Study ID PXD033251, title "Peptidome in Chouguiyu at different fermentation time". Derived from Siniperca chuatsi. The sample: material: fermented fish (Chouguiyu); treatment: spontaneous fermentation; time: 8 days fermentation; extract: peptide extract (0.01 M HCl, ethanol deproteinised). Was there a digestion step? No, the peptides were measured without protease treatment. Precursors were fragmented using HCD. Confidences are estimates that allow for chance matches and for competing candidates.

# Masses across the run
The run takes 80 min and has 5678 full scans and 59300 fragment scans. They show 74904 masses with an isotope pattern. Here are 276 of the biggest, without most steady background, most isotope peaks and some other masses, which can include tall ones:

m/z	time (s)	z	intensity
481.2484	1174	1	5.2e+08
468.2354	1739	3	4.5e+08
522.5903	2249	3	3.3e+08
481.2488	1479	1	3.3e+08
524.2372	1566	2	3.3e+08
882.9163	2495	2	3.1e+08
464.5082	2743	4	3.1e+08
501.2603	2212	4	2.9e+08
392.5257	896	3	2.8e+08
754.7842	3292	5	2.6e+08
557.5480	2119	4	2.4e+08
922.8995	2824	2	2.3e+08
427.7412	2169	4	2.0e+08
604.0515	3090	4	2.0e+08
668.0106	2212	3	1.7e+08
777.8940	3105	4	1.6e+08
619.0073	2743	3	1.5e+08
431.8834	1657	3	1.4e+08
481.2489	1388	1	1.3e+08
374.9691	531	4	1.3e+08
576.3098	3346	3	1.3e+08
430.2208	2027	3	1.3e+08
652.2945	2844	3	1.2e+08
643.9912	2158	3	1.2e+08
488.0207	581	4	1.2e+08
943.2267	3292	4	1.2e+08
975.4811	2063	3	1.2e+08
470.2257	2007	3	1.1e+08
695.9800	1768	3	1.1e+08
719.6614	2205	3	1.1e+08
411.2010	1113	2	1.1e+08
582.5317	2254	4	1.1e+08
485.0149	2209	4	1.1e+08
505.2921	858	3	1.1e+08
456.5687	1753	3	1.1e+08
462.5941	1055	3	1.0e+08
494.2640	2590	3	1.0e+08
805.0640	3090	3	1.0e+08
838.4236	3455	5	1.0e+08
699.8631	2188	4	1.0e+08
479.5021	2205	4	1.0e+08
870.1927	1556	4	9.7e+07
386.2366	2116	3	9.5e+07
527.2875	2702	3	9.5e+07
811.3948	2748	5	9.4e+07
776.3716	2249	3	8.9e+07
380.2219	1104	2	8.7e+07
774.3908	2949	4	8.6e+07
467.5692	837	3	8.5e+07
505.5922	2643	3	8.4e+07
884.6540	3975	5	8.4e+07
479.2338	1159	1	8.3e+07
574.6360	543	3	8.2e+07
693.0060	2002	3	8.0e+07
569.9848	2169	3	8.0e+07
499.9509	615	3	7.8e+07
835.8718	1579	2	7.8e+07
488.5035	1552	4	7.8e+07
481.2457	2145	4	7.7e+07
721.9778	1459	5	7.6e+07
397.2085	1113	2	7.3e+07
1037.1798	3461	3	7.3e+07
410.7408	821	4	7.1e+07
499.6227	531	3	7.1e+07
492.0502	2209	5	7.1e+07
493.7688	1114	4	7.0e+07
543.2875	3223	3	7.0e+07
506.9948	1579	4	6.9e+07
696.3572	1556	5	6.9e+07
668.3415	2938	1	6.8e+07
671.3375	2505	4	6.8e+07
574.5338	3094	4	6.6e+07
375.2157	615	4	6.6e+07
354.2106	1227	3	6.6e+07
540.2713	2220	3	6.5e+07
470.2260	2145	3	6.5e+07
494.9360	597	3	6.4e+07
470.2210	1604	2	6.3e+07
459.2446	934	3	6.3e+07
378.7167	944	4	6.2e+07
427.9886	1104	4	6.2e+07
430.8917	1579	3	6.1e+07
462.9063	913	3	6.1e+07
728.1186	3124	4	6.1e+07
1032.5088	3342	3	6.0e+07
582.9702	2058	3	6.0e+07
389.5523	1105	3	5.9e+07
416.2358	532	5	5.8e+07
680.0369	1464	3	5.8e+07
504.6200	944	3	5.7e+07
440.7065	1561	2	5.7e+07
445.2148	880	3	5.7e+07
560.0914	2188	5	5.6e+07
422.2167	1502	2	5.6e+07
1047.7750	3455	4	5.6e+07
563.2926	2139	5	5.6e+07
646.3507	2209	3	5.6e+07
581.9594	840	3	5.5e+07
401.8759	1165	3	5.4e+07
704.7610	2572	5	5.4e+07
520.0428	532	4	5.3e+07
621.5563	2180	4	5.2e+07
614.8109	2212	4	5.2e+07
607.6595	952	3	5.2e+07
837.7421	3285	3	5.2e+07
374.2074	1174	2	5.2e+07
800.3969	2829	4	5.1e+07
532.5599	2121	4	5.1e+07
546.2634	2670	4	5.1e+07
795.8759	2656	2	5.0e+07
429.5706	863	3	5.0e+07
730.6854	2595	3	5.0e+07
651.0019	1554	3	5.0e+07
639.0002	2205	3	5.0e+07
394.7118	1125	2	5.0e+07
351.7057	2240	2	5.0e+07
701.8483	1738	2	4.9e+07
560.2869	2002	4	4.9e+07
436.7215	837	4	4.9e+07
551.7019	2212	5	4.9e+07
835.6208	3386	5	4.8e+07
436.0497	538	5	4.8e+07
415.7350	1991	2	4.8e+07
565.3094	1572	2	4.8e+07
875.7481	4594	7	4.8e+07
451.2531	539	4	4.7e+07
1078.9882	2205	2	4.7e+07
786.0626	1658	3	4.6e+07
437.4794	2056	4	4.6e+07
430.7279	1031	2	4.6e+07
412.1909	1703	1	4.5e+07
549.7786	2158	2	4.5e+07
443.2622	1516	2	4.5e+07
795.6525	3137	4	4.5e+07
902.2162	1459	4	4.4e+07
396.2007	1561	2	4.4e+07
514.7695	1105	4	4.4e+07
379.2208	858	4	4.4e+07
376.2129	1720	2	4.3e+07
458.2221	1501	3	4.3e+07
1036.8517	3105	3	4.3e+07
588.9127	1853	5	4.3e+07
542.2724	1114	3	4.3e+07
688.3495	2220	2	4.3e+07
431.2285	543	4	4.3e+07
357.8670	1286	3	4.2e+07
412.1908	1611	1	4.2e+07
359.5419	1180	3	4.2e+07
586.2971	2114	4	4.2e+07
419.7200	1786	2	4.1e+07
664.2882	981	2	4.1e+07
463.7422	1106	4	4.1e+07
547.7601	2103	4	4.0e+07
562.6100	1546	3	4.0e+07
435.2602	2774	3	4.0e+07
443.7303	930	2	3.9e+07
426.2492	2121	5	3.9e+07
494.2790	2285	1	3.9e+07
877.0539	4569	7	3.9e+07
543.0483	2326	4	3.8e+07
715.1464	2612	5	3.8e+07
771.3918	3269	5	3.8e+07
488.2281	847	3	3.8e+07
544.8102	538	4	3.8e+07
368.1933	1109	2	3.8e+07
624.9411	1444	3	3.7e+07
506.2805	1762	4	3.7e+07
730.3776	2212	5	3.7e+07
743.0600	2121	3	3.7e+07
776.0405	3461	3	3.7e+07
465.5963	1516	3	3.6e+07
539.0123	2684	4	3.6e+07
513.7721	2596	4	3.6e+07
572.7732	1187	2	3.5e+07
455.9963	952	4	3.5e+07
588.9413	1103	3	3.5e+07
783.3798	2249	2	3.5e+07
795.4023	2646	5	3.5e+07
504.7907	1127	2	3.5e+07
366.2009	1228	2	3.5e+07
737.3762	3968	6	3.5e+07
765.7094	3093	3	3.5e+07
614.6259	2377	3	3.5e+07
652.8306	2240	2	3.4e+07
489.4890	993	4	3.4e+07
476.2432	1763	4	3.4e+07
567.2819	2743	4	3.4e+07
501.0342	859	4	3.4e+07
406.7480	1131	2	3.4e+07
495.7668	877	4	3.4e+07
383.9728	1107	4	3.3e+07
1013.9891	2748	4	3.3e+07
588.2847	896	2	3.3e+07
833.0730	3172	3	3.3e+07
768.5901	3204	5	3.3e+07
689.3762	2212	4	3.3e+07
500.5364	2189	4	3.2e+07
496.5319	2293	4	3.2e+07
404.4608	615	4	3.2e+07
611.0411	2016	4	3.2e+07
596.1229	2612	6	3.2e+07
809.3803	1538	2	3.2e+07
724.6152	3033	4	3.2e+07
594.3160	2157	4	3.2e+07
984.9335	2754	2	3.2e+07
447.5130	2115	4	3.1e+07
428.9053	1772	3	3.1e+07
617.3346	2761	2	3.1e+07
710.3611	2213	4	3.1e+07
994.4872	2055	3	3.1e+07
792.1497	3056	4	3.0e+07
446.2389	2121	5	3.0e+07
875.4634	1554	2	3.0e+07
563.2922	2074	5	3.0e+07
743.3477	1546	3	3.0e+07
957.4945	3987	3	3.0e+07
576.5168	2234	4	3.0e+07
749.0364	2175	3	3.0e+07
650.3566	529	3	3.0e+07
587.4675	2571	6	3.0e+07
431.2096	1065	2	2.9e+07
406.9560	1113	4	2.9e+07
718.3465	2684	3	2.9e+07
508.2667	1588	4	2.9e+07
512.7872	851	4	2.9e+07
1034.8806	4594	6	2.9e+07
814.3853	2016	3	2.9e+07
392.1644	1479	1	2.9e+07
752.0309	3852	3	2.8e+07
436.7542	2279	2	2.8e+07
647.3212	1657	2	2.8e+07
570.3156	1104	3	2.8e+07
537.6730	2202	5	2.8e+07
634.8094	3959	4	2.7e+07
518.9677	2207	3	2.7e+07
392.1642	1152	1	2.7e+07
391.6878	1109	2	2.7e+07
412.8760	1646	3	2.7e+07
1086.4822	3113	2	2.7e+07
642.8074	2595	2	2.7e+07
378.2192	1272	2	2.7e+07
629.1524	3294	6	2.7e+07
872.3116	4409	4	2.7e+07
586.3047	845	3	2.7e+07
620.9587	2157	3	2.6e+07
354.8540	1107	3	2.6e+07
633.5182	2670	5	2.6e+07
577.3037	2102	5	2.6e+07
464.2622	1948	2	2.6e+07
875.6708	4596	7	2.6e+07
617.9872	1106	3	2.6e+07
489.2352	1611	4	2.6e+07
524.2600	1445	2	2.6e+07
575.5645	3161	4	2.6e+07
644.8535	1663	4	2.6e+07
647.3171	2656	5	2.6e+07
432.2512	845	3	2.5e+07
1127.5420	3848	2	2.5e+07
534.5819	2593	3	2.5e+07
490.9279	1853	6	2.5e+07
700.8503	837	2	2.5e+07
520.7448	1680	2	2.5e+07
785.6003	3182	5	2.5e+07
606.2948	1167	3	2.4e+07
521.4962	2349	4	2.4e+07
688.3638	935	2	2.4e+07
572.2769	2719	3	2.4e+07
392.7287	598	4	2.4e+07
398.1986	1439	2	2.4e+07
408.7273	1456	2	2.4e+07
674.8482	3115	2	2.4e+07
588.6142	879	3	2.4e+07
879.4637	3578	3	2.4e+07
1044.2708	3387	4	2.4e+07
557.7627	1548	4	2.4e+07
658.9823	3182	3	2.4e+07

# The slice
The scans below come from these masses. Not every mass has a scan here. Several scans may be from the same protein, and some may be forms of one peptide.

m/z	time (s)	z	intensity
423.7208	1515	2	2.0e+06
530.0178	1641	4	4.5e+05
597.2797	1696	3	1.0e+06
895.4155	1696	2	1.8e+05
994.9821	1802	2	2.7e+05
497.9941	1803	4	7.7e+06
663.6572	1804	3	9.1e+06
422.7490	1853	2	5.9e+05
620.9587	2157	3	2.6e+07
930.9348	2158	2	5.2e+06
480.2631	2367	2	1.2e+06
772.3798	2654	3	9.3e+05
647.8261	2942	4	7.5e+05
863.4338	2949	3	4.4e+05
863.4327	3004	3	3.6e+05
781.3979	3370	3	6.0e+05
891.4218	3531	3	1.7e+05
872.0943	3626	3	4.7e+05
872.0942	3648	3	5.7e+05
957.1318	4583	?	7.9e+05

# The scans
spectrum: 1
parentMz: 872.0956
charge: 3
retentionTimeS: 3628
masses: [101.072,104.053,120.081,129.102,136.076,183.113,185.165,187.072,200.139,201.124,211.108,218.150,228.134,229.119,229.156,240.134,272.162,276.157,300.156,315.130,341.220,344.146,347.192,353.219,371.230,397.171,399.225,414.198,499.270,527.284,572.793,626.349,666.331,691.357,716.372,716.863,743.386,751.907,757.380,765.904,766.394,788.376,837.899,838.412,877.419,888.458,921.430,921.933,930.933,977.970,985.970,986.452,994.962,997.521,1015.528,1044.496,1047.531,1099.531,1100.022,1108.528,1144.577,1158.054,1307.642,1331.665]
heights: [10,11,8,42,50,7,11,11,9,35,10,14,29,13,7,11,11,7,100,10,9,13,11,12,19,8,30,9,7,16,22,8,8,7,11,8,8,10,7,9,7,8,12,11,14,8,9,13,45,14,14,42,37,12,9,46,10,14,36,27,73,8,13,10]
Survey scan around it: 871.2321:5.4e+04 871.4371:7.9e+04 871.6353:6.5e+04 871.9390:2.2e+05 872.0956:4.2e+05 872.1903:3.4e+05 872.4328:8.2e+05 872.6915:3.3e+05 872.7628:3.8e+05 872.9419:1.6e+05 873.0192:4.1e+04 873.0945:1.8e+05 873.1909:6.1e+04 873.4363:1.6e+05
Candidate peptides:
1. ADLVQVQGEVEDSVQEARNAEEKA (almost certain)
Assigned peaks: y2 +KA (218.150) | y3 +E (347.192) | y8 (888.458) | y12 (1331.665) | y12 2+ (666.331) | y14 2+ +ED (788.376) | y15 2+ +V (837.899) | y17 2+ +GE (930.933) | y18 2+ +Q (994.962) | y19 2+ +V (1044.496) | y20 2+ +Q (1108.528) | y21 2+ +V (1158.054) | b2 +AD (187.072) | b3 +L (300.156) | b4 +V (399.225) | b5 +Q (527.284) | b6 +V (626.349) | y2-H2O (200.139) | y2-NH3 (201.124) | y17-H2O 2+ (921.933) | y18-NH3 2+ (986.452) | y20-H2O 2+ (1099.531) | y20-NH3 2+ (1100.022) | a3 (272.162) | a4 (371.230) | parent 2+ (1307.642) | internal VQ (228.134) | internal DL (229.119) | internal QGE (315.130) | internal LVQ (341.220) | internal VED (344.146) | internal VQGE (414.198) | imm. Q (101.072)

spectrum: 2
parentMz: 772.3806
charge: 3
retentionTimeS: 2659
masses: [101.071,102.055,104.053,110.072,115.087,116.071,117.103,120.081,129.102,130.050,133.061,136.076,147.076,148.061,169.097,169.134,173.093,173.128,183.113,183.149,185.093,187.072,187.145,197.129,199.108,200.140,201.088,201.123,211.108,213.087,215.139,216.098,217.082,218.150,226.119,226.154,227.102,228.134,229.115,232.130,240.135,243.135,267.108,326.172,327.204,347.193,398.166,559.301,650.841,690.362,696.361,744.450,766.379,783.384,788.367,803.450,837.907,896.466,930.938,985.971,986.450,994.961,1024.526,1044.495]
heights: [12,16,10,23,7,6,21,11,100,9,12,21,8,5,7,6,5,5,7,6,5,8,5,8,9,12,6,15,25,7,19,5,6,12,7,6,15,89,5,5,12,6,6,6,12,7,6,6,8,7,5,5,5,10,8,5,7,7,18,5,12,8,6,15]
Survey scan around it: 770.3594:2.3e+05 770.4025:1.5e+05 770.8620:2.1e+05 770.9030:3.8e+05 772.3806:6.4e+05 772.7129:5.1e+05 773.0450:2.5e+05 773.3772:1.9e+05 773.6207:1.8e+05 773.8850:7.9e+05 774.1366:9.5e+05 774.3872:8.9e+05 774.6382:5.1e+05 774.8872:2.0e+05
Relative to scan 1, the neutral mass is about 299.14 Da lighter. Shared peaks include scan 1's y2, y3, y14 2+, y15 2+, y17 2+, y18 2+ and y19 2+. Shifted by that mass: that scan's b5 to 228.134 (b2 here), b6 to 327.204 (b3 here).
Candidate peptides:
1. VQVQGEVEDSVQEARNAEEKA (highly likely)
Assigned peaks: y2 +KA (218.150) | y3 +E (347.193) | y14 2+ (788.367) | y15 2+ +V (837.907) | y17 2+ +GE (930.938) | y18 2+ +Q (994.961) | y19 2+ +V (1044.495) | b2 +VQ (228.134) | b3 +V (327.204) | y2-NH3 (201.123) | y18-NH3 2+ (986.450) | b2-NH3 (211.108) | a2 (200.140) | parent-H2O 3+ (766.379) | imm. Q (101.071) | imm. E (102.055)

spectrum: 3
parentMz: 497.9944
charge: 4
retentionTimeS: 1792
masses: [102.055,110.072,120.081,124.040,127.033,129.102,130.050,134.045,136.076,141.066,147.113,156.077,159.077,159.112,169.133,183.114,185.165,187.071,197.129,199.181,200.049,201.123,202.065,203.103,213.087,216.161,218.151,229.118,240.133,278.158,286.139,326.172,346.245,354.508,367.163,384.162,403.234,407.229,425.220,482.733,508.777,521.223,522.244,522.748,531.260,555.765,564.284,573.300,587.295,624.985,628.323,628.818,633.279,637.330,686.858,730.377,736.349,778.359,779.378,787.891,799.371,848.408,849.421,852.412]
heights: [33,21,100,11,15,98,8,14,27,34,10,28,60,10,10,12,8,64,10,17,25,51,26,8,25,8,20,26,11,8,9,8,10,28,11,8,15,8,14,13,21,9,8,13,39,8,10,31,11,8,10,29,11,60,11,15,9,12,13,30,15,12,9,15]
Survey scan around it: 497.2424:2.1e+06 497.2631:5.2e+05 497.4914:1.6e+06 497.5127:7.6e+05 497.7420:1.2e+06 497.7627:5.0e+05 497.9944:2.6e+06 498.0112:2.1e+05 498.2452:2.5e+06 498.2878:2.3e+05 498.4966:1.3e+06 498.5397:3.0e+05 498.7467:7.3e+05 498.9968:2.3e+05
Candidate peptides:
1. GEVEDSVQEARNAEEKAK (almost certain)
Assigned peaks: y1 +K (147.113) | y2 +A (218.151) | y3 +K (346.245) | y9 2+ (508.777) | y10 2+ +E (573.300) | y11 2+ +Q (637.330) | y11 3+ (425.220) | y12 2+ +V (686.858) | y13 2+ +S (730.377) | y14 2+ +D (787.891) | y15 2+ +E (852.412) | b2 +GE (187.071) | b3 +V (286.139) | y1-H2O (129.102) | y2-NH3 (201.123) | y11-H2O 2+ (628.323) | y11-NH3 2+ (628.818) | y14-NH3 2+ (779.378) | a2 (159.077) | imm. E (102.055)
Likely co-fragmented peptide: YKVEEEFPDLSKHNNH/4 at m/z 497.24, with y1 (156.077) | y3 (384.162) | y4 (521.223) | y6 (736.349) | b6 (778.359)

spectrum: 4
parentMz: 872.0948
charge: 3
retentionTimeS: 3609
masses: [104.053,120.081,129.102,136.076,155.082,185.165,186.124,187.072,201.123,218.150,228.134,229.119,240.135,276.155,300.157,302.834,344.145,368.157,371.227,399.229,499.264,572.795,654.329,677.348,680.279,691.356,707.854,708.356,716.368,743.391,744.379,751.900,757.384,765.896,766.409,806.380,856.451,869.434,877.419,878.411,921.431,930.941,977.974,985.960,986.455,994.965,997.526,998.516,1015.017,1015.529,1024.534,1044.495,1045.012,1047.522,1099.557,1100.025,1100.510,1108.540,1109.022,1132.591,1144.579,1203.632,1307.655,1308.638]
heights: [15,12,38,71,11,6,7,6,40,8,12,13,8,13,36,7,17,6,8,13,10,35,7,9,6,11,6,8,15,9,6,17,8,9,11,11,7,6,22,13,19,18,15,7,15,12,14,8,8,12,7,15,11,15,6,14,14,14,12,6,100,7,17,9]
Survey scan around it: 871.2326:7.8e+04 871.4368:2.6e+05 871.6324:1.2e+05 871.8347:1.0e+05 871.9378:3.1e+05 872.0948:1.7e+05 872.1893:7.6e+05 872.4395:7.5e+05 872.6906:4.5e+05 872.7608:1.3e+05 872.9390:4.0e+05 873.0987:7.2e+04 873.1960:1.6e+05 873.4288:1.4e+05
The same precursor as scan 1 and at about the same time. Recurring here: scan 1's b2, b3, b4, y2, y17 2+, y18 2+, y19 2+ and y20 2+.
Candidate peptides:
1. ADLVQVQGEVEDSVQEARNAEEKA (highly likely)
Assigned peaks: y2 +KA (218.150) | y17 2+ (930.941) | y18 2+ +Q (994.965) | y19 2+ +V (1044.495) | y20 2+ +Q (1108.540) | b2 +AD (187.072) | b3 +L (300.157) | b4 +V (399.229) | y2-NH3 (201.123) | y18-H2O 2+ (985.960) | y18-NH3 2+ (986.455) | y20-NH3 2+ (1100.025) | a4 (371.227) | internal VED (344.145)

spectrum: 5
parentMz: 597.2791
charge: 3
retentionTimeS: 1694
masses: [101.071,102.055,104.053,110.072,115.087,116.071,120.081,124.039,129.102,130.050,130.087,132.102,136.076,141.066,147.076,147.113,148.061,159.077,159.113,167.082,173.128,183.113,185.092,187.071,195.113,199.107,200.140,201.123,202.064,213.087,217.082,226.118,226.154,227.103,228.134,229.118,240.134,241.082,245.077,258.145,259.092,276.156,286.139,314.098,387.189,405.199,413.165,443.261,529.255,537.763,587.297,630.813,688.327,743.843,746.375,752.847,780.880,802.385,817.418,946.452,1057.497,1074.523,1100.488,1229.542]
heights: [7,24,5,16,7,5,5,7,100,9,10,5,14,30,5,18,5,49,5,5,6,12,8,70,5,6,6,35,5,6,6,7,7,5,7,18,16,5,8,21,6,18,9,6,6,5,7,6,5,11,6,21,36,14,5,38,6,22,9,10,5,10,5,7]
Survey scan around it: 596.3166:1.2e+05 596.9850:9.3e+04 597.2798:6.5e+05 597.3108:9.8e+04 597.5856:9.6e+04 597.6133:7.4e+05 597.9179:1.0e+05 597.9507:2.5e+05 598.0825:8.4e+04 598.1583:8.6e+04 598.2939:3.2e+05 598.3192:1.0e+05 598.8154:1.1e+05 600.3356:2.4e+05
Against scan 3, this peptide measures about 199.13 Da lighter. Shared peaks include that scan's b2, b3 and y1. Moved by the same mass, divided by the ion's charge: scan 3's y11 2+ to 537.763 (y9 2+ here), y12 2+ to 587.297 (y10 2+ here), y13 2+ to 630.813 (y11 2+ here), y14 2+ to 688.327 (y12 2+ here), y15 2+ to 752.847 (y13 2+ here).
Candidate peptides:
1. GEVEDSVQEARNAEEK (almost certain)
Assigned peaks: y1 +K (147.113) | y2 +E (276.156) | y3 +E (405.199) | y6 +RNA (746.375) | y7 +A (817.418) | y8 +E (946.452) | y9 +Q (1074.523) | y9 2+ (537.763) | y10 2+ +V (587.297) | y11 2+ +S (630.813) | y12 2+ +D (688.327) | y13 2+ +E (752.847) | y14 2+ +V (802.385) | b2 +GE (187.071) | b3 +V (286.139) | y1-H2O (129.102) | y1-NH3 (130.087) | y3-H2O (387.189) | y9-NH3 (1057.497) | y13-H2O 2+ (743.843) | a2 (159.077) | a3 (258.145) | internal VQ-CO (200.140) | internal EV-CO (201.123) | internal ED-CO (217.082) | internal VQ (228.134) | internal EV (229.118) | internal EE-H2O (241.082) | internal ED (245.077) | internal EE (259.092) | imm. Q (101.071) | imm. E (102.055)

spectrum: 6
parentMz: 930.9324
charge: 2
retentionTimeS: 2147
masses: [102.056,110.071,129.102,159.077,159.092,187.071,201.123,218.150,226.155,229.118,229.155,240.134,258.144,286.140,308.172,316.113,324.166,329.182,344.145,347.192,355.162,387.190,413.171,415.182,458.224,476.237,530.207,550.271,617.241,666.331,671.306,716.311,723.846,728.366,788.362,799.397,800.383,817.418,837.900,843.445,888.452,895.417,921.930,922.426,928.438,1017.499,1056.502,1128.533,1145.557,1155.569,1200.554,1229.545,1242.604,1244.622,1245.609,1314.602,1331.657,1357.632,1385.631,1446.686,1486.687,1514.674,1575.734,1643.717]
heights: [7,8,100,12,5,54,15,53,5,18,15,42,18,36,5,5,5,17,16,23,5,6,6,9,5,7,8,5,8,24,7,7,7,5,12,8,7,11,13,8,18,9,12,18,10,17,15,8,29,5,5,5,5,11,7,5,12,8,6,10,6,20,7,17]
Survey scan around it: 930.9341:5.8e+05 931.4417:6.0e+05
Against scan 5, this peptide measures about 71.03 Da heavier. Recurring here: that scan's b2 and b3. Shifted by that mass: scan 5's y1 to 218.150 (y2 here), y2 to 347.192 (y3 here), y3 to 476.237 (y4 here), y6 to 817.418 (y7 here), y7 to 888.452 (y8 here).
Candidate peptides:
1. GEVEDSVQEARNAEEKA (almost certain)
Assigned peaks: y2 +KA (218.150) | y3 +E (347.192) | y4 +E (476.237) | y7 +RNA (817.418) | y8 +A (888.452) | y9 +E (1017.499) | y10 +Q (1145.557) | y11 +V (1244.622) | y12 +S (1331.657) | y12 2+ (666.331) | y13 +D (1446.686) | y13 2+ (723.846) | y14 +E (1575.734) | y14 2+ (788.362) | y15 2+ +V (837.900) | b2 +GE (187.071) | b3 +V (286.140) | b4 +E (415.182) | b5 +D (530.207) | b6 +S (617.241) | b7 +V (716.311) | b11 (1200.554) | b12 +N (1314.602) | b13 +A (1385.631) | b14 +E (1514.674) | b15 +E (1643.717) | y2-NH3 (201.123) | y3-H2O (329.182) | y4-H2O (458.224) | y7-H2O (799.397) | y7-NH3 (800.383) | y10-NH3 (1128.533) | a2 (159.077) | a3 (258.144) | a4 (387.190) | a13 (1357.632) | a14 (1486.687) | parent-H2O 2+ (921.930) | parent-NH3 2+ (922.426) | internal EV (229.118) | internal VED (344.145) | imm. E (102.056)

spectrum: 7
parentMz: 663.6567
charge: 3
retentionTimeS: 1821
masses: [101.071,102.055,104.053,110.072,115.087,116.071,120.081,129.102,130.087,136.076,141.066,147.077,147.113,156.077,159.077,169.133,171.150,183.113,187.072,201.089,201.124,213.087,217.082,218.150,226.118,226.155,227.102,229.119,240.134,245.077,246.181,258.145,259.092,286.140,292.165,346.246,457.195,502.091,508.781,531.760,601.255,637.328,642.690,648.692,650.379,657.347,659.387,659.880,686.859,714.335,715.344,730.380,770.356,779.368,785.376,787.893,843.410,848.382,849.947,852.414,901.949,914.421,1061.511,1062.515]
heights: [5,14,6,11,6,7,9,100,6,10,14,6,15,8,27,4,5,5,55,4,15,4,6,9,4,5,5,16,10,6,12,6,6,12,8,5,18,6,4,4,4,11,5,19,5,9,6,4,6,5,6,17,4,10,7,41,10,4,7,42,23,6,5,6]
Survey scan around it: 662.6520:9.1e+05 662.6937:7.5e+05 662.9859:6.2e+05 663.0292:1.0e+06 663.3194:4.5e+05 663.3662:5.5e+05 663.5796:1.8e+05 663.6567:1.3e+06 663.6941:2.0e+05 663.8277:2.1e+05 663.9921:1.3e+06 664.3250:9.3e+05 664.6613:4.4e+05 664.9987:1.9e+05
The same neutral mass as scan 3, at another charge and at about the same time. Shared peaks include that scan's y2, y3, y9 2+, y11 2+, y12 2+, y13 2+, y14 2+ and y15 2+.
Candidate peptides:
1. GEVEDSVQEARNAEEKAK (almost certain)
Assigned peaks: y1 +K (147.113) | y2 +A (218.150) | y3 +K (346.246) | y9 2+ (508.781) | y11 2+ +QE (637.328) | y12 2+ +V (686.859) | y13 2+ +S (730.380) | y14 2+ +D (787.893) | y15 2+ +E (852.414) | y16 2+ +V (901.949) | b2 +GE (187.072) | b3 +V (286.140) | y1-H2O (129.102) | y1-NH3 (130.087) | y2-NH3 (201.124) | y15-H2O 2+ (843.410) | a2 (159.077) | a3 (258.145) | internal EA (201.089) | internal ED-CO (217.082) | internal EV (229.119) | internal ED (245.077) | internal EE (259.092) | imm. Q (101.071) | imm. E (102.055)

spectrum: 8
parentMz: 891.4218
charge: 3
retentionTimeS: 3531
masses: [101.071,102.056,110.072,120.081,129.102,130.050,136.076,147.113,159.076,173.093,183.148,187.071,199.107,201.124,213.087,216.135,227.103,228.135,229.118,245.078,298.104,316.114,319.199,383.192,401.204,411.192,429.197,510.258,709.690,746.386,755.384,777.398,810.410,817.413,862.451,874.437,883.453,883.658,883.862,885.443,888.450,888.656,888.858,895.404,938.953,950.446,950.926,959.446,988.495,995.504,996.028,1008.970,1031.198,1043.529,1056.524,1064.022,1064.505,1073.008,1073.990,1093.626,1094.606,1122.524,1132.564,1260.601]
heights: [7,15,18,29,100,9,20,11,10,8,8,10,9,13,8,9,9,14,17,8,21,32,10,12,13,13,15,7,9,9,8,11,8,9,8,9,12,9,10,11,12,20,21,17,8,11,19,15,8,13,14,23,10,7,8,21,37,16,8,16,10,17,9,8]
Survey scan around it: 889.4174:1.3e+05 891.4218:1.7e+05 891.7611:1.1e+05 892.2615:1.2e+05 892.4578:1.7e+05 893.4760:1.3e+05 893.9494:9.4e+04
Relative to scan 5, this peptide measures about 882.43 Da heavier. Recurring here: that scan's y1, y6 and y7.
Candidate peptides:
1. EADLVQVQGEVEDSVQEARNAEEK (highly likely)
Assigned peaks: y1 +K (147.113) | y6 (746.386) | y7 +A (817.413) | y11 (1260.601) | y16 2+ (895.404) | y17 2+ +Q (959.446) | y18 2+ +V (1008.970) | y19 2+ +Q (1073.008) | y20 2+ +V (1122.524) | b3 +EAD (316.114) | b4 +L (429.197) | b7 +VQV (755.384) | b8 +Q (883.453) | y1-H2O (129.102) | y9-H2O (1056.524) | y17-H2O 2+ (950.446) | y17-NH3 2+ (950.926) | y19-H2O 2+ (1064.022) | y19-NH3 2+ (1064.505) | b3-H2O (298.104) | b4-H2O (411.192) | b5-H2O (510.258) | a1 (102.056) | a2 (173.093) | a4 (401.204) | imm. Q (101.071)

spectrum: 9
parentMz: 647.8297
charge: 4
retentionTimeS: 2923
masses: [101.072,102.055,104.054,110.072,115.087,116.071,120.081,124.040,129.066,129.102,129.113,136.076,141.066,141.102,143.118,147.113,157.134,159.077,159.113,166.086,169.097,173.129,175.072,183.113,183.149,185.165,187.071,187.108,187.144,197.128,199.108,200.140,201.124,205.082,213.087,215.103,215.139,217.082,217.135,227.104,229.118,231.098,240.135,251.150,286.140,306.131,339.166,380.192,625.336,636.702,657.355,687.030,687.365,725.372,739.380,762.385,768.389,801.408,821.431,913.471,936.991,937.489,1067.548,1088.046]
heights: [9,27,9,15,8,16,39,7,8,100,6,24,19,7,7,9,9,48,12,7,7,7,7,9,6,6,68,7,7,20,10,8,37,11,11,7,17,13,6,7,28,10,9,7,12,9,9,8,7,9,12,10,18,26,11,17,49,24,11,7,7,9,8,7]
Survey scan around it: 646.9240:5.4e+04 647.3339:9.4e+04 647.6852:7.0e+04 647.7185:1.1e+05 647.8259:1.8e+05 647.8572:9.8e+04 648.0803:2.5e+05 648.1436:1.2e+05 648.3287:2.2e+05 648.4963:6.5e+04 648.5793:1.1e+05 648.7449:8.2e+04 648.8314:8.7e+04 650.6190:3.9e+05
Against scan 3, this peptide measures about 599.34 Da heavier. Recurring here: that scan's b2 and b3. Shifted by that mass, divided by the ion's charge: scan 3's y11 2+ to 936.991 (y17 2+ here).
Candidate peptides:
1. GEVEDSVQEARNAEEKAKKAITDA (highly likely)
Assigned peaks: y2 +DA (205.082) | y3 +T (306.131) | y17 2+ (936.991) | y19 3+ +SV (687.030) | y20 3+ +D (725.372) | y21 3+ +E (768.389) | y22 3+ +V (801.408) | b2 +GE (187.071) | b3 +V (286.140) | a2 (159.077) | imm. Q (101.072) | imm. E (102.055) | imm. R (129.113) | y19 3+ 13C (687.365) | y17 2+ 13C (937.489)

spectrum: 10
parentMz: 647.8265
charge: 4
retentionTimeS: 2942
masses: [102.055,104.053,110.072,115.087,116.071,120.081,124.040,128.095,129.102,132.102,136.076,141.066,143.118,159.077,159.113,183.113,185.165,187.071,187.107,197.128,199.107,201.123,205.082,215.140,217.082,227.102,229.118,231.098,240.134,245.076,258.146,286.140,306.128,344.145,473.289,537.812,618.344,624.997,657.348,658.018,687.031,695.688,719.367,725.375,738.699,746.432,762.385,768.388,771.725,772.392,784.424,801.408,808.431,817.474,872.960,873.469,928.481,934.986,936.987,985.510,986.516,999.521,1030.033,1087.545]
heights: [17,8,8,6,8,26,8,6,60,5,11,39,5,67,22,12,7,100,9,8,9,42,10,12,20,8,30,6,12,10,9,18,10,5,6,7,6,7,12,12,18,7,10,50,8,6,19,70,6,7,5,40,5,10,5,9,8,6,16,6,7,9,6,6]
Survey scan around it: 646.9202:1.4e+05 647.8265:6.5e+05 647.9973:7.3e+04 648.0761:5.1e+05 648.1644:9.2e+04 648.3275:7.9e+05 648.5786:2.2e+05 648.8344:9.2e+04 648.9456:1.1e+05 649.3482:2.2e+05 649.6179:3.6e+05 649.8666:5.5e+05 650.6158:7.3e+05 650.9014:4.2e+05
Same precursor as scan 9 and at about the same time. Recurring here: that scan's b3, y2, y3, y17 2+, y19 3+, y20 3+, y21 3+ and y22 3+.
Candidate peptides:
1. GEVEDSVQEARNAEEKAKKAITDA (almost certain)
Assigned peaks: y2 +DA (205.082) | y3 +T (306.128) | y6 +KAI (618.344) | y7 +K (746.432) | y8 +A (817.474) | y9 2+ +K (473.289) | y10 2+ +E (537.812) | y15 2+ (808.431) | y16 2+ +E (872.960) | y17 2+ +Q (936.987) | y17 3+ (624.997) | y18 2+ +V (986.516) | y18 3+ (658.018) | y19 2+ +S (1030.033) | y19 3+ (687.031) | y20 2+ +D (1087.545) | y20 3+ (725.375) | y21 3+ +E (768.388) | y22 3+ +V (801.408) | b2 +GE (187.071) | b3 +V (286.140) | y17-NH3 2+ (928.481) | a2 (159.077) | a3 (258.146) | internal SV-CO (159.113) | internal SV (187.107) | internal IT-H2O (197.128) | internal EV-CO (201.123) | internal IT (215.140) | internal TD (217.082) | internal EV (229.118) | internal ED (245.076) | internal VED (344.145) | imm. E (102.055) | y16 2+ 13C (873.469)

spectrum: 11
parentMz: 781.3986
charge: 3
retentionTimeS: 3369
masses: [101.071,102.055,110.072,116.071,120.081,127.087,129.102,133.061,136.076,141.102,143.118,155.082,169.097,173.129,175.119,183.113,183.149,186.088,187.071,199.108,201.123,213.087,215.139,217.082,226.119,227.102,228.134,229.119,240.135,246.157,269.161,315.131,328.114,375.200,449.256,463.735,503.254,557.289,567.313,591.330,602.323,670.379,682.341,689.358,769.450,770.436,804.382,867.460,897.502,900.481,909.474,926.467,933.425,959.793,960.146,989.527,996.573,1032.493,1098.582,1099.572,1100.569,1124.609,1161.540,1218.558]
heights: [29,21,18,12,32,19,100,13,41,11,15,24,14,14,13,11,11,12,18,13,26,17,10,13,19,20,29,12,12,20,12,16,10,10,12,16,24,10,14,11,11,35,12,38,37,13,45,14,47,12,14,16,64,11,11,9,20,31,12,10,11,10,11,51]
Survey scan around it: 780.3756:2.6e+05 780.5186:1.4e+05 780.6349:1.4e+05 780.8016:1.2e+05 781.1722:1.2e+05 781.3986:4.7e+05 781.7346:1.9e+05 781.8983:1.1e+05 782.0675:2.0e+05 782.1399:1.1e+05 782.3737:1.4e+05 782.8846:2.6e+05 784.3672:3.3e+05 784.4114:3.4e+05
Candidate peptides:
1. KLEADLVQVQGEVEDSVQEAR (almost certain)
Assigned peaks: y1 +R (175.119) | y2 +A (246.157) | y3 +E (375.200) | y4 +Q (503.254) | y5 +V (602.323) | y6 +S (689.358) | y7 +D (804.382) | y8 +E (933.425) | y9 +V (1032.493) | y10 +E (1161.540) | y11 +G (1218.558) | b5 (557.289) | b6 +L (670.379) | b7 +V (769.450) | b8 +Q (897.502) | b8 2+ (449.256) | b9 +V (996.573) | b11 2+ +QG (591.330) | internal QGE (315.131) | imm. Q (101.071) | imm. E (102.055)

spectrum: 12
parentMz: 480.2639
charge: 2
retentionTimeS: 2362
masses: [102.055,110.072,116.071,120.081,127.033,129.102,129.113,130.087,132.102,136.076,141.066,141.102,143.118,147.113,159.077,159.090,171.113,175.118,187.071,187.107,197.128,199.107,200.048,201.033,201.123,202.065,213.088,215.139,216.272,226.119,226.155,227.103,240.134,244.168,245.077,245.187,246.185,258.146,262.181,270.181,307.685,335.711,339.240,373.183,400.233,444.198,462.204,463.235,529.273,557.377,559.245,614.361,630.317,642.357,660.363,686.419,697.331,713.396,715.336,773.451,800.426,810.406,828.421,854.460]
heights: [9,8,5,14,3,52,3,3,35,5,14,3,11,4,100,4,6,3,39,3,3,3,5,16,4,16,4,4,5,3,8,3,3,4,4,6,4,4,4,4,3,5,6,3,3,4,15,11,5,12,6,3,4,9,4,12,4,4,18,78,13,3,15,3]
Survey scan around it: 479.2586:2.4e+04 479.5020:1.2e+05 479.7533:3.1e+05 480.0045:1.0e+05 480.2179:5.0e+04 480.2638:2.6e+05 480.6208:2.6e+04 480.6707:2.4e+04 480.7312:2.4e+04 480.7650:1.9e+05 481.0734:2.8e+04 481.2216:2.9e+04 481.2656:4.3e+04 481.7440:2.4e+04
Candidate peptides:
1. DASERVGLL (almost certain)
Assigned peaks: y1 +L (132.102) | y2 +L (245.187) | y5 +RVG (557.377) | y6 +E (686.419) | y7 +S (773.451) | b2 +DA (187.071) | b5 +SER (559.245) | b7 +VG (715.336) | b8 +L (828.421) | b7-H2O (697.331) | b8-H2O (810.406) | a2 (159.077) | a8 (800.426) | internal GL-CO (143.118) | internal GL (171.113) | internal VGL (270.181) | internal SER (373.183) | imm. E (102.055) | imm. R (129.113)

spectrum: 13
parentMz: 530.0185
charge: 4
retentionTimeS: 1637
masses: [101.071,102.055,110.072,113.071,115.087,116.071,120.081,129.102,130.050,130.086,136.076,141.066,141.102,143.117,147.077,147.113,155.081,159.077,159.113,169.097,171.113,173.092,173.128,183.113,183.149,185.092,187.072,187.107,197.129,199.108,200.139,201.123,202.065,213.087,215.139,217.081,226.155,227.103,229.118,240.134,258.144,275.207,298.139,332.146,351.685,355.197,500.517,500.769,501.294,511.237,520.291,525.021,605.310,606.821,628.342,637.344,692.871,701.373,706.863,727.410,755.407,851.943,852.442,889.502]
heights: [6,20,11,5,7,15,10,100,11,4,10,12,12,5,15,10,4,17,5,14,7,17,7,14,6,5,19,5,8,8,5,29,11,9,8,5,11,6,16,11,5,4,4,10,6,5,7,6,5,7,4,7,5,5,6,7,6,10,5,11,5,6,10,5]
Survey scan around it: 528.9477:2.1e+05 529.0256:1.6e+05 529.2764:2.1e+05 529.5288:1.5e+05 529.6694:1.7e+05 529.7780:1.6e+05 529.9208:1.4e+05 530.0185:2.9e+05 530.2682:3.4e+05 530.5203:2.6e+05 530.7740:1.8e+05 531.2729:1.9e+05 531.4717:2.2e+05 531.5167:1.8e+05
Relative to scan 3, the neutral mass is about 128.10 Da heavier. The peaks in common include that scan's b2 and y1. Shifted by that mass, divided by the ion's charge: that scan's y10 2+ to 637.344 (y11 2+ here), y11 2+ to 701.373 (y12 2+ here), y14 2+ to 851.943 (y15 2+ here).
Candidate peptides:
1. GEVEDSVQEARNAEEKAKK (highly likely)
Assigned peaks: y1 +K (147.113) | y2 +K (275.207) | y11 2+ (637.344) | y12 2+ +Q (701.373) | y15 2+ +DSV (851.943) | b2 +GE (187.072) | y1-H2O (129.102) | y1-NH3 (130.086) | y11-H2O 2+ (628.342) | y12-NH3 2+ (692.871) | a2 (159.077) | a3 (258.144) | imm. Q (101.071) | imm. E (102.055) | y15 2+ 13C (852.442)

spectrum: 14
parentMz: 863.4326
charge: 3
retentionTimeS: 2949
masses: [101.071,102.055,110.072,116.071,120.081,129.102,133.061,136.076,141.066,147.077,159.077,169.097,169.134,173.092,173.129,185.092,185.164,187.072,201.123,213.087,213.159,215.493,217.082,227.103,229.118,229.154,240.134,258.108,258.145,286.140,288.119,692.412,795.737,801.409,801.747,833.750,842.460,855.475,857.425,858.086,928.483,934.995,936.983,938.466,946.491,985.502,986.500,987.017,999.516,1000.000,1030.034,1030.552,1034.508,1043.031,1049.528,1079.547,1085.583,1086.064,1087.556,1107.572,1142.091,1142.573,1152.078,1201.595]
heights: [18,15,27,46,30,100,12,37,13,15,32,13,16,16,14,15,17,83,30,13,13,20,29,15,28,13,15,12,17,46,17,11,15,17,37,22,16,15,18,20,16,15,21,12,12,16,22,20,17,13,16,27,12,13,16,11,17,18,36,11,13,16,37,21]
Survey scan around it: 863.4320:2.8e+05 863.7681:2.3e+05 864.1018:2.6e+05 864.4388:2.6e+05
The same neutral mass as scan 10, in a different charge state and at about the same time. The peaks in common include scan 10's b2, b3, y17 2+, y19 2+, y20 2+ and y22 3+.
Candidate peptides:
1. GEVEDSVQEARNAEEKAKKAITDA (highly likely)
Assigned peaks: y17 2+ (936.983) | y19 2+ +SV (1030.034) | y20 2+ +D (1087.556) | y21 2+ +E (1152.078) | y22 2+ +V (1201.595) | y22 3+ (801.409) | b2 +GE (187.072) | b3 +V (286.140) | b21 2+ (1142.091) | y3-H2O (288.119) | y17-NH3 2+ (928.483) | a2 (159.077) | a3 (258.145) | parent-H2O 3+ (857.425) | imm. Q (101.071) | imm. E (102.055) | y22 3+ 13C (801.747)

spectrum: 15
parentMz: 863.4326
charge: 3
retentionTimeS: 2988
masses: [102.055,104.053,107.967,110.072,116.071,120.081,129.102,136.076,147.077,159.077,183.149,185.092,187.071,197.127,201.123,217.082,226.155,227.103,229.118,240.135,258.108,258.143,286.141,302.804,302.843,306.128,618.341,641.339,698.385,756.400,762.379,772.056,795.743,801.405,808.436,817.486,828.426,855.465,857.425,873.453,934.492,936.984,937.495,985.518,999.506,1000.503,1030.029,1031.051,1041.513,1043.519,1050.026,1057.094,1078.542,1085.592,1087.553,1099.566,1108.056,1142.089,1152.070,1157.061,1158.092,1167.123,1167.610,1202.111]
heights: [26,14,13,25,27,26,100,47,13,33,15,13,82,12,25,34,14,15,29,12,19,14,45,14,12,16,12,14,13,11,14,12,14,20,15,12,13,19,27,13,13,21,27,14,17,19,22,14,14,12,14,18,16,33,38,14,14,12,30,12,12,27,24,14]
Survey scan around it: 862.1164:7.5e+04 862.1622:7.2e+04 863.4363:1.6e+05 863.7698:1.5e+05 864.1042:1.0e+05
The same precursor as scan 14. The peaks in common include scan 14's b2, b3, b21 2+, y17 2+, y19 2+, y20 2+, y21 2+ and y22 3+.
Candidate peptides:
1. GEVEDSVQEARNAEEKAKKAITDA (highly likely)
Assigned peaks: y3 +TDA (306.128) | y6 +KAI (618.341) | y8 +AK (817.486) | y15 2+ (808.436) | y17 2+ +QE (936.984) | y19 2+ +SV (1030.029) | y20 2+ +D (1087.553) | y21 2+ +E (1152.070) | y22 3+ +V (801.405) | b2 +GE (187.071) | b3 +V (286.141) | b19 2+ (1050.026) | b21 2+ +AI (1142.089) | y20-H2O 2+ (1078.542) | b19-NH3 2+ (1041.513) | a2 (159.077) | a3 (258.143) | parent-H2O 3+ (857.425) | imm. E (102.055)

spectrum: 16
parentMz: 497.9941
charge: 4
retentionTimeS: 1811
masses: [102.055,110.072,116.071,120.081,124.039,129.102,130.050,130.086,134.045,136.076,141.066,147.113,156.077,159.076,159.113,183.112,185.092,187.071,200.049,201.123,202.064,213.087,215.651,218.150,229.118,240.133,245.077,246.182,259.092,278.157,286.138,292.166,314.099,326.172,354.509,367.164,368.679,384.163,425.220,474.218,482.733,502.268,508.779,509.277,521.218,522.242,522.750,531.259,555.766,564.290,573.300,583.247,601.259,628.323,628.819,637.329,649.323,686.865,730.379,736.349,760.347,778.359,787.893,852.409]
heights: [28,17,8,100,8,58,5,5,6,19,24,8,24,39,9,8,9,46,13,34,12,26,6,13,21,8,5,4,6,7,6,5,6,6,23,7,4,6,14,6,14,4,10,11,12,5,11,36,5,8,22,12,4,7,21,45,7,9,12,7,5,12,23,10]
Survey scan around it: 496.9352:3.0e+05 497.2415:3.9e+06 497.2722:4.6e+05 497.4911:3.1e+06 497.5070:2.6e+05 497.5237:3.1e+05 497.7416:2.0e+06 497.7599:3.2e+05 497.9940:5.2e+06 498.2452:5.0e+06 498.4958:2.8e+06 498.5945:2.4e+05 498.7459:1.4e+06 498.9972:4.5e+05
The same neutral mass as scan 7, in a different charge state and at about the same time. Shared peaks include that scan's y1, y2, y9 2+, y11 2+, y12 2+, y13 2+, y14 2+ and y15 2+.
Candidate peptides:
1. GEVEDSVQEARNAEEKAK (almost certain)
Assigned peaks: y1 +K (147.113) | y2 +A (218.150) | y9 2+ (508.779) | y10 2+ +E (573.300) | y11 2+ +Q (637.329) | y11 3+ (425.220) | y12 2+ +V (686.865) | y13 2+ +S (730.379) | y14 2+ +D (787.893) | y15 2+ +E (852.409) | b2 +GE (187.071) | b3 +V (286.138) | y1-H2O (129.102) | y1-NH3 (130.086) | y2-NH3 (201.123) | y10-H2O 2+ (564.290) | y11-H2O 2+ (628.323) | y11-NH3 2+ (628.819) | a2 (159.076) | imm. E (102.055) | y9 2+ 13C (509.277)
Likely co-fragmented peptide: YKVEEEFPDLSKHNNH/4 at m/z 497.24, with y1 (156.077) | b2 (292.166) | y3 (384.163) | y4 (521.218) | b5 (649.323) | y6 (736.349) | b6 (778.359)

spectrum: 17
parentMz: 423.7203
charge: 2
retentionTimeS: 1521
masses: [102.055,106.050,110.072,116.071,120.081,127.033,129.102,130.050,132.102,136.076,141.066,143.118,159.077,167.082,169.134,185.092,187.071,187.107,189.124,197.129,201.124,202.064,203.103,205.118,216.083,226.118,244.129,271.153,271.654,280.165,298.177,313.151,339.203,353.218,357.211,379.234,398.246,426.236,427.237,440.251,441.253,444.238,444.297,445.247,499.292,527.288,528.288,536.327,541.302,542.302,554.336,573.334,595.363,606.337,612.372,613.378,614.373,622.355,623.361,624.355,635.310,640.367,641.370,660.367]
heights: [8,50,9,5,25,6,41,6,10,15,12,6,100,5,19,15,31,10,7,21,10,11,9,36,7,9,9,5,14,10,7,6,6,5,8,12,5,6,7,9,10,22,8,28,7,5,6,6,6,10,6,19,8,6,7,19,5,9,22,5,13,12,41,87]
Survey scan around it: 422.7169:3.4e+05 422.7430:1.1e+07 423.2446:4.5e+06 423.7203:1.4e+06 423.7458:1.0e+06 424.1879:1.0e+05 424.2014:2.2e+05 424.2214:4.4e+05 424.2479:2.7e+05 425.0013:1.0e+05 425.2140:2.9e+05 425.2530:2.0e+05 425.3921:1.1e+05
Relative to scan 12, the neutral mass is about 113.09 Da lighter. Recurring here: that scan's b2 and y1. Moved by the same mass: scan 12's y5 to 444.297 (y4 here), y6 to 573.334 (y5 here), y7 to 660.367 (y6 here).
Candidate peptides:
1. DASERVGL (highly likely)
Assigned peaks: y1 +L (132.102) | y2 +G (189.124) | y4 +RV (444.297) | y5 +E (573.334) | y6 +S (660.367) | b2 +DA (187.071) | a2 (159.077) | imm. E (102.055)

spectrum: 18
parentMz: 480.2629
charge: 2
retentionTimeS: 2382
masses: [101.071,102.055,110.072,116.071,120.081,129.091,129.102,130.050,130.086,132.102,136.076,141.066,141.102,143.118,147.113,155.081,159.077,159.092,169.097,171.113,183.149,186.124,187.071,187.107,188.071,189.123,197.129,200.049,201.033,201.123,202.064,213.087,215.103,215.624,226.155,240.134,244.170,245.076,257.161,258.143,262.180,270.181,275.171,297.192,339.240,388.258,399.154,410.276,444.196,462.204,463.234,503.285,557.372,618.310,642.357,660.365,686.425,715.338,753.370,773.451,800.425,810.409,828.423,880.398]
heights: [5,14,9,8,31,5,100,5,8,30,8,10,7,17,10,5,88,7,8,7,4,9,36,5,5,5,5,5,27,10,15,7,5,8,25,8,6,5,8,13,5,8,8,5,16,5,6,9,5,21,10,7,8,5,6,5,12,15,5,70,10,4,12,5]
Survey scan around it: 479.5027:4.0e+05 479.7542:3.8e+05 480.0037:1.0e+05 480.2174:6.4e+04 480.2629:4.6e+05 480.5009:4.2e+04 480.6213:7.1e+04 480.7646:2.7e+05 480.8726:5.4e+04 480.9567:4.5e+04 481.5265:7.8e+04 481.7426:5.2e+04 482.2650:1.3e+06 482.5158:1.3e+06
The same precursor as scan 12 and at about the same time. Recurring here: scan 12's b2, b7, b8, y1, y5, y6 and y7.
Candidate peptides:
1. DASERVGLL (almost certain)
Assigned peaks: y1 +L (132.102) | y5 (557.372) | y6 +E (686.425) | y7 +S (773.451) | b2 +DA (187.071) | b7 (715.338) | b8 +L (828.423) | b8-H2O (810.409) | a2 (159.077) | a8 (800.425) | internal VGL (270.181) | imm. E (102.055)

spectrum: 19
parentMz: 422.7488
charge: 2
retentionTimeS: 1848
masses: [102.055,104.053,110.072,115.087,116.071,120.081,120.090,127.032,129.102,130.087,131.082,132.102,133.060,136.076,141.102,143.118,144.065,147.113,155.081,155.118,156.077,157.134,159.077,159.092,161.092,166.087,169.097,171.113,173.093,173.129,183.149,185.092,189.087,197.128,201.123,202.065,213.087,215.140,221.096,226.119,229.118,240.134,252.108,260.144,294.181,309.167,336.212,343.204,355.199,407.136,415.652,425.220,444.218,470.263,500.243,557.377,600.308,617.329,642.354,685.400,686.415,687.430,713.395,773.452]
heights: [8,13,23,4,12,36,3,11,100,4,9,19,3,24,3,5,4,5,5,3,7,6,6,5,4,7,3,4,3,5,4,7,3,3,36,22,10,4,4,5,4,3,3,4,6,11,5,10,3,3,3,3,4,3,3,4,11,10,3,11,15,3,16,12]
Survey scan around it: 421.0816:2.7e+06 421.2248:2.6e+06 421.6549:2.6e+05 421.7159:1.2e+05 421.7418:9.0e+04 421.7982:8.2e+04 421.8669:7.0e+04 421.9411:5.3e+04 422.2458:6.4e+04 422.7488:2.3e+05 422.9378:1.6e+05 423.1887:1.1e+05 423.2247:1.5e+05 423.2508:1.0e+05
Compared with scan 18, this peptide measures about 115.03 Da lighter. Shared peaks include scan 18's y1, y5, y6 and y7. Moved by the same mass: scan 18's b7 to 600.308 (b6 here), b8 to 713.395 (b7 here).
Candidate peptides:
1. ASERVGLL (highly likely)
Assigned peaks: y1 +L (132.102) | y5 (557.377) | y6 +E (686.415) | y7 +S (773.452) | b2 +AS (159.077) | b4 +ER (444.218) | b6 +VG (600.308) | b7 +L (713.395) | a2 (131.082) | a7 (685.400) | imm. E (102.055)

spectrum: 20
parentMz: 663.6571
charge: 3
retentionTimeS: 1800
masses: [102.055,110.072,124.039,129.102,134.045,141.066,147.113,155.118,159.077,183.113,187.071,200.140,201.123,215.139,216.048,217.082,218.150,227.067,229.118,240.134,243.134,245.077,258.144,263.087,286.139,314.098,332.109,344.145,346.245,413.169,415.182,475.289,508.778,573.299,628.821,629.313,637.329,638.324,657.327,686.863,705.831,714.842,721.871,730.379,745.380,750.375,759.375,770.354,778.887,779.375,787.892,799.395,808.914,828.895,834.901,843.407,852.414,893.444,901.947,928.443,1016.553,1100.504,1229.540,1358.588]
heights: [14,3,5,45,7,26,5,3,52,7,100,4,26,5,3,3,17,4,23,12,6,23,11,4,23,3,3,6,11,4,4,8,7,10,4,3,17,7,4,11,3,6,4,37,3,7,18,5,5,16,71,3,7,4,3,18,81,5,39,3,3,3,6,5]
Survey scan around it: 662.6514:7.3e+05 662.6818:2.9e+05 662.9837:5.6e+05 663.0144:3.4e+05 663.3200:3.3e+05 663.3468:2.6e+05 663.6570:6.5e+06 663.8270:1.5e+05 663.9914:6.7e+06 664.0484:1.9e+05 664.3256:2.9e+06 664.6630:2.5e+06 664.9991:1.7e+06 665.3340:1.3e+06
Same neutral mass as scan 3, at another charge and at about the same time. Recurring here: that scan's y3, y9 2+, y10 2+, y11 2+, y12 2+, y13 2+, y14 2+ and y15 2+.
Candidate peptides:
1. GEVEDSVQEARNAEEKAK (almost certain)
Assigned peaks: y1 +K (147.113) | y2 +A (218.150) | y3 +K (346.245) | y4 +E (475.289) | y9 (1016.553) | y9 2+ (508.778) | y10 2+ +E (573.299) | y11 2+ +Q (637.329) | y12 2+ +V (686.863) | y13 2+ +S (730.379) | y14 2+ +D (787.892) | y15 2+ +E (852.414) | y16 2+ +V (901.947) | b2 +GE (187.071) | b3 +V (286.139) | b4 +E (415.182) | y1-H2O (129.102) | y2-H2O (200.140) | y2-NH3 (201.123) | y11-NH3 2+ (628.821) | y13-NH3 2+ (721.871) | y14-H2O 2+ (778.887) | y14-NH3 2+ (779.375) | y15-H2O 2+ (843.407) | a2 (159.077) | a3 (258.144) | internal ED-CO (217.082) | internal ED-H2O (227.067) | internal EV (229.118) | internal ED (245.077) | internal EDS-H2O (314.098) | internal EDS (332.109) | internal VED (344.145) | imm. E (102.055)

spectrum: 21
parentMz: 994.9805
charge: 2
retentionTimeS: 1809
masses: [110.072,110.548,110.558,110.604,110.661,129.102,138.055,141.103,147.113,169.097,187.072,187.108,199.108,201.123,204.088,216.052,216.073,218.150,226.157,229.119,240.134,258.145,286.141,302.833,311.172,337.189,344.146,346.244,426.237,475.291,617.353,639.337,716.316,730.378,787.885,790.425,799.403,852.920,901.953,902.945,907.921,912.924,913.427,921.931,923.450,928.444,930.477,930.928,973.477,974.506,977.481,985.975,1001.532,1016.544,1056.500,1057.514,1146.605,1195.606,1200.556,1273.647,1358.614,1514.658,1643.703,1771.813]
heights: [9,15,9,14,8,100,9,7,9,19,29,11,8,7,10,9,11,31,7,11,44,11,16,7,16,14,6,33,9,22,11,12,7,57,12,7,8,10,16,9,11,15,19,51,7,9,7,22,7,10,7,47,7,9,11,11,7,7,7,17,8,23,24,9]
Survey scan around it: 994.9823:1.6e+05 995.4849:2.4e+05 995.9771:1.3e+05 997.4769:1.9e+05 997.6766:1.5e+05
Same neutral mass as scan 16, in a different charge state and at about the same time. Shared peaks include scan 16's b2, b3, y1, y2, y13 2+ and y14 2+.
Candidate peptides:
1. GEVEDSVQEARNAEEKAK (almost certain)
Assigned peaks: y1 +K (147.113) | y2 +A (218.150) | y3 +K (346.244) | y4 +E (475.291) | y9 (1016.544) | y11 +QE (1273.647) | y13 2+ +SV (730.378) | y14 2+ +D (787.885) | y16 2+ +VE (901.953) | b2 +GE (187.072) | b3 +V (286.141) | b7 (716.316) | b11 (1200.556) | b14 +NAE (1514.658) | b15 +E (1643.703) | b16 +K (1771.813) | b17 2+ +A (921.931) | y1-H2O (129.102) | y2-NH3 (201.123) | b17-H2O 2+ (912.924) | b17-NH3 2+ (913.427) | a3 (258.145) | parent-H2O 2+ (985.975) | internal SV-H2O (169.097) | internal SV (187.108) | internal EV (229.119) | internal VED (344.146)

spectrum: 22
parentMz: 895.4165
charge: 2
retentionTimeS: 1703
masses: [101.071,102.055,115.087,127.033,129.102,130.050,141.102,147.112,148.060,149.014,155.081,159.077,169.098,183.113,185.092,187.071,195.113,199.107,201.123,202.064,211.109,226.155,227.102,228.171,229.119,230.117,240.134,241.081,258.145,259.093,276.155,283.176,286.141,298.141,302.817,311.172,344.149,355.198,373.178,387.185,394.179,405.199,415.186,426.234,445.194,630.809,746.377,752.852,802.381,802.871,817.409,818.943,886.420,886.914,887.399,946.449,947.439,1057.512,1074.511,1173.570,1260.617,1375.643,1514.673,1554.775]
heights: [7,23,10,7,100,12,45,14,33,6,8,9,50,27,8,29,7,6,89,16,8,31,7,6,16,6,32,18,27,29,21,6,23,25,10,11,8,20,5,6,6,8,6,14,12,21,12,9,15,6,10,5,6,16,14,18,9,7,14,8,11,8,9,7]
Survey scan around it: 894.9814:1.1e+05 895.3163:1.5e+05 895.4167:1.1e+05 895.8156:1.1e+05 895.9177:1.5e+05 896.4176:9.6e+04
Same neutral mass as scan 5, in a different charge state and at about the same time. Shared peaks include scan 5's y3, y6, y7, y8, y9, y11 2+, y13 2+ and y14 2+.
Candidate peptides:
1. GEVEDSVQEARNAEEK (almost certain)
Assigned peaks: y1 +K (147.112) | y2 +E (276.155) | y3 +E (405.199) | y6 +RNA (746.377) | y7 +A (817.409) | y8 +E (946.449) | y9 +Q (1074.511) | y10 +V (1173.570) | y11 +S (1260.617) | y11 2+ (630.809) | y12 +D (1375.643) | y13 2+ +E (752.852) | y14 2+ +V (802.381) | b2 +GE (187.071) | b3 +V (286.141) | b4 +E (415.186) | b14 (1514.673) | y1-H2O (129.102) | y3-H2O (387.185) | y9-NH3 (1057.512) | a2 (159.077) | a3 (258.145) | parent-H2O 2+ (886.420) | parent-NH3 2+ (886.914) | imm. Q (101.071) | imm. E (102.055)

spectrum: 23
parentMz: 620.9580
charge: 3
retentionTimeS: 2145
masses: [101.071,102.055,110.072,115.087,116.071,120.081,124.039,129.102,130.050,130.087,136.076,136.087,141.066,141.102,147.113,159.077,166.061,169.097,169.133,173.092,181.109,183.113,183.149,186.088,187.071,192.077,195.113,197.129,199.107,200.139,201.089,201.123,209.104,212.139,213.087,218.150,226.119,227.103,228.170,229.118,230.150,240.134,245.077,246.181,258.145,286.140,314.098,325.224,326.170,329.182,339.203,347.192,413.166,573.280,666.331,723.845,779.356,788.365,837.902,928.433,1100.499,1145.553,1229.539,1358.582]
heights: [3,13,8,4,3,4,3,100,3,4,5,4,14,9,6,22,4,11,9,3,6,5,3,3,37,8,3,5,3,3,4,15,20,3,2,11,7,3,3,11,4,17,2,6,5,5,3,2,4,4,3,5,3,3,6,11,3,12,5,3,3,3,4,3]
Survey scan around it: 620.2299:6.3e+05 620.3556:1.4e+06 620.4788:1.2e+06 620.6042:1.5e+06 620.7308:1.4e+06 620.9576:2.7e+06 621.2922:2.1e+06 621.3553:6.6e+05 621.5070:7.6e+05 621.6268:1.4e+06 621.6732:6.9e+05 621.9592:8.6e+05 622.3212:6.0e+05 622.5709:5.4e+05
The same neutral mass as scan 6, in a different charge state and at about the same time. Shared peaks include scan 6's b3, y2, y3, y10, y12 2+, y13 2+, y14 2+ and y15 2+.
Candidate peptides:
1. GEVEDSVQEARNAEEKA (highly likely)
Assigned peaks: y2 +KA (218.150) | y3 +E (347.192) | y10 (1145.553) | y10 2+ (573.280) | y12 2+ +SV (666.331) | y13 2+ +D (723.845) | y14 2+ +E (788.365) | y15 2+ +V (837.902) | b2 +GE (187.071) | b3 +V (286.140) | y2-H2O (200.139) | y2-NH3 (201.123) | y3-H2O (329.182) | y14-H2O 2+ (779.356) | a2 (159.077) | a3 (258.145) | imm. Q (101.071) | imm. E (102.055)

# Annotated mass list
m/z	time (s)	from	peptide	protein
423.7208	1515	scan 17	DASERVGL	Fast skeletal muscle myosin heavy chain isoform 3 (G0YU50)
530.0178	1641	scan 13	GEVEDSVQEARNAEEKAKK	Fast skeletal muscle myosin heavy chain isoform 3 (G0YU50)
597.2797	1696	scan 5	GEVEDSVQEARNAEEK	Fast skeletal muscle myosin heavy chain isoform 3 (G0YU50)
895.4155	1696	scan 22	GEVEDSVQEARNAEEK	Fast skeletal muscle myosin heavy chain isoform 3 (G0YU50)
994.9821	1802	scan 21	GEVEDSVQEARNAEEKAK	Fast skeletal muscle myosin heavy chain isoform 3 (G0YU50)
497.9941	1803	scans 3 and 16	GEVEDSVQEARNAEEKAK	Fast skeletal muscle myosin heavy chain isoform 3 (G0YU50)
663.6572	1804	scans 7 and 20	GEVEDSVQEARNAEEKAK	Fast skeletal muscle myosin heavy chain isoform 3 (G0YU50)
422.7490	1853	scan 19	ASERVGLL	Fast skeletal muscle myosin heavy chain isoform 3 (G0YU50)
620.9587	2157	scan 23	GEVEDSVQEARNAEEKA	Fast skeletal muscle myosin heavy chain isoform 3 (G0YU50)
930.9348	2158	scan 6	GEVEDSVQEARNAEEKA	Fast skeletal muscle myosin heavy chain isoform 3 (G0YU50)
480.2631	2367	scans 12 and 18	DASERVGLL	Fast skeletal muscle myosin heavy chain isoform 3 (G0YU50)
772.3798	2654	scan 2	VQVQGEVEDSVQEARNAEEKA	Fast skeletal muscle myosin heavy chain isoform 3 (G0YU50)
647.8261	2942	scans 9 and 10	GEVEDSVQEARNAEEKAKKAITDA	Fast skeletal muscle myosin heavy chain isoform 3 (G0YU50)
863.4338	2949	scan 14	GEVEDSVQEARNAEEKAKKAITDA	Fast skeletal muscle myosin heavy chain isoform 3 (G0YU50)
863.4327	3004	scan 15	GEVEDSVQEARNAEEKAKKAITDA	Fast skeletal muscle myosin heavy chain isoform 3 (G0YU50)
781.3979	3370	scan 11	KLEADLVQVQGEVEDSVQEAR	Fast skeletal muscle myosin heavy chain isoform 3 (G0YU50)
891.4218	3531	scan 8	EADLVQVQGEVEDSVQEARNAEEK	Fast skeletal muscle myosin heavy chain isoform 3 (G0YU50)
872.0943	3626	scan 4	ADLVQVQGEVEDSVQEARNAEEKA	Fast skeletal muscle myosin heavy chain isoform 3 (G0YU50)
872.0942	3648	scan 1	ADLVQVQGEVEDSVQEARNAEEKA	Fast skeletal muscle myosin heavy chain isoform 3 (G0YU50)
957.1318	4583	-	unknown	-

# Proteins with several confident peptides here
- Scans 1, 2, 3, 4, 5, 6, 7, 8, 9, 10, 11, 12, 13, 14, 15, 16, 17, 18, 19, 20, 21, 22 and 23: 12 peptides of Fast skeletal muscle myosin heavy chain isoform 3 (G0YU50, Siniperca chuatsi). These scans cover residues 1711-1719 and 1732-1765 of its 1937 residues.